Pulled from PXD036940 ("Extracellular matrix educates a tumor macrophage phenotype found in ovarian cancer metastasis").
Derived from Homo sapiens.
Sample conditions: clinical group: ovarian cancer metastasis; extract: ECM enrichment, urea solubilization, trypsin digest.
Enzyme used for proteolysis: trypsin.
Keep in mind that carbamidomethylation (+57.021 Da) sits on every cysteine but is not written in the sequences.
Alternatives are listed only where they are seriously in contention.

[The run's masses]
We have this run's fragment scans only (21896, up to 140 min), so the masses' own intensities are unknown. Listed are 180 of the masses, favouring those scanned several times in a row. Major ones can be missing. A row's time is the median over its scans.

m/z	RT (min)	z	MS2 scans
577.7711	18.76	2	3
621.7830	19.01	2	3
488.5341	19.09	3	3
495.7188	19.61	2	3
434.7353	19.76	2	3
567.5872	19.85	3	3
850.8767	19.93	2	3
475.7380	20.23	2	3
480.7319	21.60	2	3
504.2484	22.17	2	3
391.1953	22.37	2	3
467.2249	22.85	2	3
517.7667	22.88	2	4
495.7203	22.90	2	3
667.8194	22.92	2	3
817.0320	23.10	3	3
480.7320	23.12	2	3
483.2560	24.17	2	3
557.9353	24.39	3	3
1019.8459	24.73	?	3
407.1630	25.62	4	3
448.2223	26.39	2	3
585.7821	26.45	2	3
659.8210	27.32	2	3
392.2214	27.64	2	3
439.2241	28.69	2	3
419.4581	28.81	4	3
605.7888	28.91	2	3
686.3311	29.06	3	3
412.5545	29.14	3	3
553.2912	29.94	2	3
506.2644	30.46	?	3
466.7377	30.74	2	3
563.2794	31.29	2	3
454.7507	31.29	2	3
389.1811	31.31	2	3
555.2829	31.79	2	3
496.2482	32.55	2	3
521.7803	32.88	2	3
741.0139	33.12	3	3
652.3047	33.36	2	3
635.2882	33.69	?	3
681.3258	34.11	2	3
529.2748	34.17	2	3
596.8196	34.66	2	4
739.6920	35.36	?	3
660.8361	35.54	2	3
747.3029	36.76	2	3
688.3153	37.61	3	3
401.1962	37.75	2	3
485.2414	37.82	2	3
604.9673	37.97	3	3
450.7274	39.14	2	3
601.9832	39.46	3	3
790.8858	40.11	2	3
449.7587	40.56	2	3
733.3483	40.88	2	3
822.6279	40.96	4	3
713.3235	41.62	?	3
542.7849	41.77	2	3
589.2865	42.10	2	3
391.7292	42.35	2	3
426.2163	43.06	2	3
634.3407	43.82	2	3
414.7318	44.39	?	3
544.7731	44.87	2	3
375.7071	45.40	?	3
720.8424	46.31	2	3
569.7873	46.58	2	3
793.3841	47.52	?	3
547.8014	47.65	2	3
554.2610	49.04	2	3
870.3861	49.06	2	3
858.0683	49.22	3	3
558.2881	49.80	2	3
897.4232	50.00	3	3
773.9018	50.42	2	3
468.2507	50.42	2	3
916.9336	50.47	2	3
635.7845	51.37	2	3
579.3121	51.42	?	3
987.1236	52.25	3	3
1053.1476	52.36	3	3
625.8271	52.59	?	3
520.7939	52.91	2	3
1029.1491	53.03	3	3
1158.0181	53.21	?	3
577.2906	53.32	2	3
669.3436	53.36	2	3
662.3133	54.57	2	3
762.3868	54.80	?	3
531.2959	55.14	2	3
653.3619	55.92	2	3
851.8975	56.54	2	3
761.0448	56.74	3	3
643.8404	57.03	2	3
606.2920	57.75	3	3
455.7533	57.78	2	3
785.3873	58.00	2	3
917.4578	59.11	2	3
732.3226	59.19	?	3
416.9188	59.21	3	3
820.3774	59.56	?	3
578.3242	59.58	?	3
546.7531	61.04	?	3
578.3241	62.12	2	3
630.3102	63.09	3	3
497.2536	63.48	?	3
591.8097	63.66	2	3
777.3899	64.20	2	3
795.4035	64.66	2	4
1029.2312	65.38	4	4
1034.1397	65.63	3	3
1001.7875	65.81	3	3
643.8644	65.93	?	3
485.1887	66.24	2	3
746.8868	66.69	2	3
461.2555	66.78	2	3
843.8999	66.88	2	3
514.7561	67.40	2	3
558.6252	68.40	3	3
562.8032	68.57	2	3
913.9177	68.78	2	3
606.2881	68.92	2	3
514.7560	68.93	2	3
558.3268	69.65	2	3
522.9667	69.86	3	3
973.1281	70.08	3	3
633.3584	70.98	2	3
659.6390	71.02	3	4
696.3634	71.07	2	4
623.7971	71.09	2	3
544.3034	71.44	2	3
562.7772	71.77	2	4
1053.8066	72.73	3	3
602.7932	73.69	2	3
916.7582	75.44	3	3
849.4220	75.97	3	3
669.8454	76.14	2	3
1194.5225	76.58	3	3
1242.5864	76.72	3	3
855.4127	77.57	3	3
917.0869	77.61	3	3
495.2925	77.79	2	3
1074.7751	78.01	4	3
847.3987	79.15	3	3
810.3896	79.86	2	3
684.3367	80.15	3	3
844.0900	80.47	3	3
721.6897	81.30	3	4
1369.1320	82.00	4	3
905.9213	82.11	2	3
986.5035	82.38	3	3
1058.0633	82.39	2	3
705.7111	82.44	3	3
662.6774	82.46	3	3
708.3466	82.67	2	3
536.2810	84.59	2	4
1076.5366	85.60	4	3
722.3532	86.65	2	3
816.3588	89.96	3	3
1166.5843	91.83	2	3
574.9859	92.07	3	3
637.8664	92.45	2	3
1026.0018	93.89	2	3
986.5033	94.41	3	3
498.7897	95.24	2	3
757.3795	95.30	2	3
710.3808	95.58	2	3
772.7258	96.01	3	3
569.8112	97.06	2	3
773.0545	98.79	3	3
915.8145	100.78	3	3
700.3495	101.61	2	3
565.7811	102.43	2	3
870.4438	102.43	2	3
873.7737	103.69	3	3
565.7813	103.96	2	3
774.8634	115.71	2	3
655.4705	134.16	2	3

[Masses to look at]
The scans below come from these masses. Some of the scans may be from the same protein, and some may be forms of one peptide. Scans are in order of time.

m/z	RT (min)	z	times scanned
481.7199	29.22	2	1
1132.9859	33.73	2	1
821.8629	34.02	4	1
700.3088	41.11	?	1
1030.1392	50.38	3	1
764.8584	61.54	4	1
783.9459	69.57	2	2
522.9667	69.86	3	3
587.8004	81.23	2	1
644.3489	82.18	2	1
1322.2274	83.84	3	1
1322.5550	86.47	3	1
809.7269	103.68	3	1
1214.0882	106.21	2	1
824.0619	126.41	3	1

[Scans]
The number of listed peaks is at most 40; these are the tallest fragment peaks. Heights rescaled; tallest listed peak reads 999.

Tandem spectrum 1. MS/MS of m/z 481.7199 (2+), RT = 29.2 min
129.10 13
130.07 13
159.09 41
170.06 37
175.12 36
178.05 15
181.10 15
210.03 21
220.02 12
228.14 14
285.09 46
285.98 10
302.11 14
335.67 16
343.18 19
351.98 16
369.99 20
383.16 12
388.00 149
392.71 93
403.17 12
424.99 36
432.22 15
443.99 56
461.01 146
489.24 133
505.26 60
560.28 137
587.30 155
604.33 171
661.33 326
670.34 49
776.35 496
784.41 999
Proposed sequence: WDTAGQER
Confidence: 0.99
From: Ras-related protein Rab-1A (RAB1A, P62820) (or a close relative)
Identified fragments:
| m/z | ion |
|---|---|
| 175.12 | y1 |
| 432.22 | y3 |
| 489.24 | y4 |
| 560.28 | y5 |
| 661.33 | y6 |
| 776.35 | y7 |
| 302.11 | b2 |
| 403.17 | b3 |
| 159.09 | W immonium |

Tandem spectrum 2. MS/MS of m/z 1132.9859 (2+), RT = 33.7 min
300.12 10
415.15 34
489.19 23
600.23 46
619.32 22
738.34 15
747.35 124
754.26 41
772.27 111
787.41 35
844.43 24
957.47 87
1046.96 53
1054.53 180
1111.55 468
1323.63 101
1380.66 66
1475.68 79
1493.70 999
Proposed sequence: GDP(ox)GEDGQP(ox)GPDGPP(ox)GPAGTTGQR
Confidence: 0.35
From: Collagen alpha-2(V) chain (COL5A2, P05997), if the peptide is right
Identified fragments:
| m/z | ion |
|---|---|
| 619.32 | y6 |
| 787.41 | y8 |
| 844.43 | y9 |
| 957.47 | y10 |
| 1054.53 | y11 |
| 1111.55 | y12 |
| 1323.63 | y14 |
| 1380.66 | y15 |
| 1493.70 | y16 |
| 747.35 | y16++ |
| 1046.96 | y22++ |
| 772.27 | b8 |
| 1475.68 | y16-H2O |
| 738.34 | y16-H2O++ |
| 754.26 | b8-H2O |
| 300.12 | int P(ox)GE |
| 415.15 | int DP(ox)GE |
| 600.23 | int P(ox)GEDGQ |

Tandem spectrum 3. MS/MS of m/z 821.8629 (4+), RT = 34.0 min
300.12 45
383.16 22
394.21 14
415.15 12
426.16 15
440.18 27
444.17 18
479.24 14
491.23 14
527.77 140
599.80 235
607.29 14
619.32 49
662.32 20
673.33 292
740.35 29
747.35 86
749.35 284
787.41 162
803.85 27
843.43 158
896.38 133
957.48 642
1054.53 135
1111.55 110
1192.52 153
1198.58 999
Proposed sequence: GPAGPP(ox)GGP(ox)GDKGDP(ox)GEDGQP(ox)GPDGPP(ox)GPAGTTGQR
Confidence: 0.35
From: Collagen alpha-2(V) chain (COL5A2, P05997), if the peptide is right
Identified fragments:
| m/z | ion |
|---|---|
| 619.32 | y6 |
| 787.41 | y8 |
| 394.21 | y8++ |
| 957.48 | y10 |
| 479.24 | y10++ |
| 1054.53 | y11 |
| 527.77 | y11++ |
| 1111.55 | y12 |
| 662.32 | y14++ |
| 747.35 | y16++ |
| 607.29 | b8 |
| 1192.52 | b14 |
| 896.38 | b20++ |
| 673.33 | y7-NH3 |
| 300.12 | int P(ox)GE |
| 383.16 | int P(ox)GPD |
| 415.15 | int DP(ox)GE |
| 440.18 | int P(ox)GPDG |

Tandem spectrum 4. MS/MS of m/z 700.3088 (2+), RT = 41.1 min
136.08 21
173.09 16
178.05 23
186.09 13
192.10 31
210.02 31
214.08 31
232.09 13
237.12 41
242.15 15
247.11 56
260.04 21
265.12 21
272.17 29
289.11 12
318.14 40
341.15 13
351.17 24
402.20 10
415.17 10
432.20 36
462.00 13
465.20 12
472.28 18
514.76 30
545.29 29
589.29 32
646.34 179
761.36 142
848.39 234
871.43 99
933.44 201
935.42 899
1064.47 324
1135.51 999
Proposed sequence: YTAESSDTLCPR
Confidence: 0.99
From: Isoleucine--tRNA ligase, mitochondrial (IARS2, Q9NSE4)
Identified fragments:
| m/z | ion |
|---|---|
| 272.17 | y2 |
| 432.20 | y3 |
| 545.29 | y4 |
| 646.34 | y5 |
| 761.36 | y6 |
| 848.39 | y7 |
| 935.42 | y8 |
| 1064.47 | y9 |
| 1135.51 | y10 |
| 265.12 | b2 |
| 465.20 | b4 |
| 415.17 | y3-NH3 |
| 247.11 | b2-H2O |
| 318.14 | b3-H2O |
| 237.12 | a2 |
| 173.09 | int TA |
| 136.08 | Y immonium |

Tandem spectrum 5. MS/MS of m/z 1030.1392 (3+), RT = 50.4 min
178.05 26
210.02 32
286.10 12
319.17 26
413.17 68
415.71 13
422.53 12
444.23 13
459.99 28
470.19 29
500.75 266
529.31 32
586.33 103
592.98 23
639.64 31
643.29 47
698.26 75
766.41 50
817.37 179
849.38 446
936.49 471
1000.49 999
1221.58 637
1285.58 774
Proposed sequence: GPQGLQGQQGGAGPTGP(ox)P(ox)GEP(ox)GDP(ox)GPM(ox)GPIGSR
Confidence: 0.25
Competing matches: GPQGLQGQQGGAGPTGP(ox)P(ox)GEP(ox)GDP(ox)GP(ox)MGPIGSR, 0.10
From: Collagen alpha-2(V) chain (COL5A2, P05997), if the peptide is right
Identified fragments, taking the likeliest candidate:
| m/z | ion |
|---|---|
| 319.17 | y3 |
| 529.31 | y5 |
| 586.33 | y6 |
| 415.71 | y8++ |
| 444.23 | y9++ |
| 1000.49 | y10 |
| 500.75 | y10++ |
| 1285.58 | y13 |
| 643.29 | y13++ |
| 849.38 | y17++ |
| 936.49 | y10-CH4SO |
| 817.37 | y17-CH4SO++ |
| 286.10 | int P(ox)GD |
| 413.17 | int P(ox)P(ox)GE |
| 470.19 | int P(ox)GEP(ox)G |

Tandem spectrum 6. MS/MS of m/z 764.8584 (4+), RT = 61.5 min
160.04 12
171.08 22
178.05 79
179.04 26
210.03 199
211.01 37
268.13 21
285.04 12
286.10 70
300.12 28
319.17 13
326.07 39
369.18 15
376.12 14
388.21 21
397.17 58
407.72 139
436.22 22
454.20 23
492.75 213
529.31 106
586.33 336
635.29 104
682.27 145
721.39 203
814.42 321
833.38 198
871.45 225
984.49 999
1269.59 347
Proposed sequence: GPQGLQGQQGGAGPTGPP(ox)GEP(ox)GDP(ox)GPMGPIGSR
Confidence: 0.35
From: Collagen alpha-2(V) chain (COL5A2, P05997), if the peptide is right
Identified fragments:
| m/z | ion |
|---|---|
| 319.17 | y3 |
| 529.31 | y5 |
| 586.33 | y6 |
| 814.42 | y8 |
| 407.72 | y8++ |
| 871.45 | y9 |
| 436.22 | y9++ |
| 984.49 | y10 |
| 492.75 | y10++ |
| 1269.59 | y13 |
| 833.38 | y17++ |
| 171.08 | int P(ox)G |
| 268.13 | int GPP(ox) |
| 286.10 | int P(ox)GD |
| 300.12 | int P(ox)GE |
| 397.17 | int PP(ox)GE |

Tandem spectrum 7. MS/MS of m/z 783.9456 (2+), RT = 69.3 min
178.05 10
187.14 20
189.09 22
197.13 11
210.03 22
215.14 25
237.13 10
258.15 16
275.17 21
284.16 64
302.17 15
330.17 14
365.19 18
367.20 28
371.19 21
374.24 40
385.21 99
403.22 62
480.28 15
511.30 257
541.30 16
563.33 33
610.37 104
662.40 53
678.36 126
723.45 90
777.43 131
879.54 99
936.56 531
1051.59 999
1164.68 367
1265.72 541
Proposed sequence: STITLDGGVLVHVQK
Confidence: 0.99
From: Fatty acid-binding protein, adipocyte (FABP4, P15090)
Identified fragments:
| m/z | ion |
|---|---|
| 275.17 | y2 |
| 374.24 | y3 |
| 511.30 | y4 |
| 610.37 | y5 |
| 723.45 | y6 |
| 879.54 | y8 |
| 936.56 | y9 |
| 1051.59 | y10 |
| 1164.68 | y11 |
| 1265.72 | y12 |
| 189.09 | b2 |
| 302.17 | b3 |
| 403.22 | b4 |
| 258.15 | y2-NH3 |
| 284.16 | b3-H2O |
| 385.21 | b4-H2O |
| 187.14 | int TI-CO |
| 197.13 | int TI-H2O |
| 215.14 | int TI |
| 237.13 | int VH |
| 330.17 | int TLD |
| 365.19 | int HVQ |

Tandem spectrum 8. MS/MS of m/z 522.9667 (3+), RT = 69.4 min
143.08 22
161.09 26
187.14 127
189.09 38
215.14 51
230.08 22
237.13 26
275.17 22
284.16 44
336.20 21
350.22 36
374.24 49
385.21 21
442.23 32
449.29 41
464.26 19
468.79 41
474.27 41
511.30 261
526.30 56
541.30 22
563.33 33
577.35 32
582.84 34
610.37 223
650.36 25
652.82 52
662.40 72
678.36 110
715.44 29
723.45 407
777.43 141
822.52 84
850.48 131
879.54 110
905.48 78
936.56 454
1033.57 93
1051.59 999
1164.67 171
Same neutral mass as scan 7, in a different charge state and at about the same time. The peaks in common include that scan's y3, y4, y5, y6, y8, y9, y10 and y11.
Proposed sequence: STITLDGGVLVHVQK
Confidence: 0.99
From: Fatty acid-binding protein, adipocyte (FABP4, P15090)
Identified fragments:
| m/z | ion |
|---|---|
| 275.17 | y2 |
| 374.24 | y3 |
| 511.30 | y4 |
| 610.37 | y5 |
| 723.45 | y6 |
| 822.52 | y7 |
| 879.54 | y8 |
| 936.56 | y9 |
| 468.79 | y9++ |
| 1051.59 | y10 |
| 526.30 | y10++ |
| 1164.67 | y11 |
| 582.84 | y11++ |
| 189.09 | b2 |
| 1033.57 | y10-H2O |
| 284.16 | b3-H2O |
| 385.21 | b4-H2O |
| 161.09 | a2 |
| 187.14 | int TI-CO |
| 215.14 | int TI |
| 230.08 | int DGG |
| 237.13 | int VH |
| 336.20 | int VHV |
| 350.22 | int LVH |
| 449.29 | int VLVH |
| 464.26 | int VHVQ |

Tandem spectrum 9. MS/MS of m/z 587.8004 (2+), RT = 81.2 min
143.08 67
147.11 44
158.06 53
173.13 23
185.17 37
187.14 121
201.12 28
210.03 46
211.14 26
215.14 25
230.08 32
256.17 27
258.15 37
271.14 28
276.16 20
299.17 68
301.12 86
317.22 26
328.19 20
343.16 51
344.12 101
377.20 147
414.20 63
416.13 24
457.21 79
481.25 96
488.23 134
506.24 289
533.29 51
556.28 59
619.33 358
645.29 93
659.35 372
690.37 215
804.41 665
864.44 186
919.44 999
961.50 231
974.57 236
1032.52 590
Proposed sequence: (carb)-VLDNAIETEK
Confidence: 0.90
From: Spectrin beta chain, non-erythrocytic 1 (SPTBN1, Q01082)
Identified fragments:
| m/z | ion |
|---|---|
| 147.11 | y1 |
| 276.16 | y2 |
| 377.20 | y3 |
| 506.24 | y4 |
| 619.33 | y5 |
| 690.37 | y6 |
| 804.41 | y7 |
| 919.44 | y8 |
| 1032.52 | y9 |
| 143.08 | b1 |
| 256.17 | b2 |
| 556.28 | b5 |
| 258.15 | y2-H2O |
| 488.23 | y4-H2O |
| 230.08 | int DN |
| 299.17 | int NAI |
| 301.12 | int DNA |
| 343.16 | int LDN |
| 414.20 | int LDNA |

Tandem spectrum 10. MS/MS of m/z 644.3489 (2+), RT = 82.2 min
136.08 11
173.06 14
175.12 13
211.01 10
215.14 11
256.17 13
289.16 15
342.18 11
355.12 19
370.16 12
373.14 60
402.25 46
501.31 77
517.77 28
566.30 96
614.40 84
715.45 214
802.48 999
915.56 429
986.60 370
Proposed sequence: DGEALSTLVLNR
Confidence: 0.99
From: 60 kDa heat shock protein, mitochondrial (HSPD1, P10809)
Identified fragments:
| m/z | ion |
|---|---|
| 175.12 | y1 |
| 289.16 | y2 |
| 402.25 | y3 |
| 501.31 | y4 |
| 614.40 | y5 |
| 715.45 | y6 |
| 802.48 | y7 |
| 915.56 | y8 |
| 986.60 | y9 |
| 173.06 | b2 |
| 373.14 | b4 |
| 355.12 | b4-H2O |
| 215.14 | int TL |

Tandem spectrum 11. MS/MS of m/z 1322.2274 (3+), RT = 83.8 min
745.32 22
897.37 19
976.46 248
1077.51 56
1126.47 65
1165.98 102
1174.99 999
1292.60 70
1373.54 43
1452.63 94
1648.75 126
Proposed sequence: IECQDVLDCADPVTPPGECCPVCSQTPGGGNTNFGR
Confidence: 0.60
From: Collagen alpha-2(V) chain (COL5A2, P05997), if the peptide is right
Identified fragments:
| m/z | ion |
|---|---|
| 976.46 | y10 |
| 1077.51 | y11 |
| 1292.60 | y13 |
| 1452.63 | y14 |
| 1648.75 | y16 |
| 1126.47 | y21++ |
| 1174.99 | y22++ |
| 745.32 | b6 |
| 1165.98 | y22-H2O++ |

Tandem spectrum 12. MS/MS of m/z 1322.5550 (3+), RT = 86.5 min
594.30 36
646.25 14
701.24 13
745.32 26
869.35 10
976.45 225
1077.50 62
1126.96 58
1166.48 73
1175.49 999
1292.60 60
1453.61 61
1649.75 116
Proposed sequence: IECQDVLDCADPVTPPGECCPVCSQ(deam)TPGGGNTNFGR
Confidence: 0.85
From: Collagen alpha-2(V) chain (COL5A2, P05997)
Identified fragments:
| m/z | ion |
|---|---|
| 594.30 | y5 |
| 976.45 | y10 |
| 1077.50 | y11 |
| 1453.61 | y14 |
| 1649.75 | y16 |
| 1126.96 | y21++ |
| 1175.49 | y22++ |
| 646.25 | b5 |
| 745.32 | b6 |
| 1166.48 | y22-H2O++ |

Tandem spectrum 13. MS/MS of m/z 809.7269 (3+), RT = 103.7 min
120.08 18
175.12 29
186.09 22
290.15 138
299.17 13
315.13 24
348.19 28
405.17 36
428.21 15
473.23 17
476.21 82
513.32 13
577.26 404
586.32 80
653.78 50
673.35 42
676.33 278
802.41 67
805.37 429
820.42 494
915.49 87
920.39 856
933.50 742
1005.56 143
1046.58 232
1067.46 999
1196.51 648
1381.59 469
Proposed sequence: KNTEISFILGQEFDEVTADDR
Confidence: 0.99
From: Fatty acid-binding protein, adipocyte (FABP4, P15090)
Identified fragments:
| m/z | ion |
|---|---|
| 175.12 | y1 |
| 290.15 | y2 |
| 405.17 | y3 |
| 476.21 | y4 |
| 577.26 | y5 |
| 676.33 | y6 |
| 805.37 | y7 |
| 920.39 | y8 |
| 1067.46 | y9 |
| 1196.51 | y10 |
| 1381.59 | y12 |
| 473.23 | b4 |
| 586.32 | b5 |
| 673.35 | b6 |
| 820.42 | b7 |
| 933.50 | b8 |
| 1046.58 | b9 |
| 653.78 | y11-H2O++ |
| 802.41 | b7-H2O |
| 915.49 | b8-H2O |
| 186.09 | int GQ |
| 299.17 | int LGQ |
| 315.13 | int GQE |
| 348.19 | int ISF |
| 120.08 | F immonium |

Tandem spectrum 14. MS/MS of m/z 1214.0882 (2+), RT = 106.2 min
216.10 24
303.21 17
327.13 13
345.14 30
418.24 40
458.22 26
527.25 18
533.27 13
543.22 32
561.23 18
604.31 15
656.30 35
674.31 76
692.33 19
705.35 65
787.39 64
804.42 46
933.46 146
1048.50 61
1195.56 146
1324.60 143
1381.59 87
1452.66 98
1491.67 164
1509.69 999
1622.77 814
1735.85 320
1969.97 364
Proposed sequence: NTEISFILGQEFDEVTADDRK
Confidence: 0.99
From: Fatty acid-binding protein, adipocyte (FABP4, P15090)
Identified fragments:
| m/z | ion |
|---|---|
| 303.21 | y2 |
| 418.24 | y3 |
| 533.27 | y4 |
| 604.31 | y5 |
| 705.35 | y6 |
| 804.42 | y7 |
| 933.46 | y8 |
| 1048.50 | y9 |
| 1195.56 | y10 |
| 1324.60 | y11 |
| 1452.66 | y12 |
| 1509.69 | y13 |
| 1622.77 | y14 |
| 1735.85 | y15 |
| 1969.97 | y17 |
| 216.10 | b2 |
| 345.14 | b3 |
| 458.22 | b4 |
| 692.33 | b6 |
| 1491.67 | y13-H2O |
| 327.13 | b3-H2O |
| 527.25 | b5-H2O |
| 674.31 | b6-H2O |
| 787.39 | b7-H2O |

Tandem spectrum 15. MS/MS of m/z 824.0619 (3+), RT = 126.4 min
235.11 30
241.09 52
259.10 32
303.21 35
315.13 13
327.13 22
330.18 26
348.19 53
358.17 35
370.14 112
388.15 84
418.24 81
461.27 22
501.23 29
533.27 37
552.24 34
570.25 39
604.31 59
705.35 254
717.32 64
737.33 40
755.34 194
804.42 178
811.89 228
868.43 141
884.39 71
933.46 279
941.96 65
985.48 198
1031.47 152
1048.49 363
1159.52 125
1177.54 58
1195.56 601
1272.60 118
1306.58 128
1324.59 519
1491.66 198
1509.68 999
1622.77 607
Relative to scan 14, this peptide measures about 43.00 Da heavier. Recurring here: that scan's y6, y7, y8, y9, y10, y11, y13 and y14. Shifted by that mass: that scan's b2 to 259.10, b3 to 388.15, b4 to 501.23.
Proposed sequence: (carb)-NTEISFILGQEFDEVTADDRK
Confidence: 0.85
From: Fatty acid-binding protein, adipocyte (FABP4, P15090)
Identified fragments:
| m/z | ion |
|---|---|
| 303.21 | y2 |
| 418.24 | y3 |
| 533.27 | y4 |
| 604.31 | y5 |
| 705.35 | y6 |
| 804.42 | y7 |
| 933.46 | y8 |
| 1048.49 | y9 |
| 1195.56 | y10 |
| 1324.59 | y11 |
| 1509.68 | y13 |
| 755.34 | y13++ |
| 1622.77 | y14 |
| 811.89 | y14++ |
| 868.43 | y15++ |
| 941.96 | y16++ |
| 985.48 | y17++ |
| 259.10 | b2 |
| 388.15 | b3 |
| 501.23 | b4 |
| 1031.47 | y9-NH3 |
| 1177.54 | y10-H2O |
| 1306.58 | y11-H2O |
| 241.09 | b2-H2O |
| 370.14 | b3-H2O |
| 570.25 | b5-H2O |
| 717.32 | b6-H2O |
| 235.11 | int SF |
| 315.13 | int GQE |
| 330.18 | int ISF-H2O |
| 348.19 | int ISF |
| 461.27 | int ISFI |

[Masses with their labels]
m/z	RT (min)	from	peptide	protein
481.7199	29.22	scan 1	WDTAGQER	RAB1A (or a close relative)
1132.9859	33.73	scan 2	GDP(ox)GEDGQP(ox)GPDGPP(ox)GPAGTTGQR (only a guess)	COL5A2, if the peptide is right
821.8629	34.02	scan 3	GPAGPP(ox)GGP(ox)GDKGDP(ox)GEDGQP(ox)GPDGPP(ox)GPAGTTGQR (only a guess)	COL5A2, if the peptide is right
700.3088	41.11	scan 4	YTAESSDTLCPR	IARS2
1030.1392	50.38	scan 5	GPQGLQGQQGGAGPTGP(ox)P(ox)GEP(ox)GDP(ox)GPM(ox)GPIGSR (only a guess)	COL5A2, if the peptide is right
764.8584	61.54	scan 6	GPQGLQGQQGGAGPTGPP(ox)GEP(ox)GDP(ox)GPMGPIGSR (only a guess)	COL5A2, if the peptide is right
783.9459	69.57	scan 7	STITLDGGVLVHVQK	FABP4
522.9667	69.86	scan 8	STITLDGGVLVHVQK	FABP4
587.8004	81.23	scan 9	(carb)-VLDNAIETEK	SPTBN1
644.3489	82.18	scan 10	DGEALSTLVLNR	HSPD1
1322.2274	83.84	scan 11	IECQDVLDCADPVTPPGECCPVCSQTPGGGNTNFGR (uncertain)	COL5A2, if the peptide is right
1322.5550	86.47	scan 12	IECQDVLDCADPVTPPGECCPVCSQ(deam)TPGGGNTNFGR	COL5A2
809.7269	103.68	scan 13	KNTEISFILGQEFDEVTADDR	FABP4
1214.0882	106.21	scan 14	NTEISFILGQEFDEVTADDRK	FABP4
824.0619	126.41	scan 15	(carb)-NTEISFILGQEFDEVTADDRK	FABP4

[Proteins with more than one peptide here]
- Scans 7, 8, 13, 14 and 15: 3 peptides of Fatty acid-binding protein, adipocyte (FABP4, P15090). These scans cover residues 59-80 and 83-97 of its 132 residues.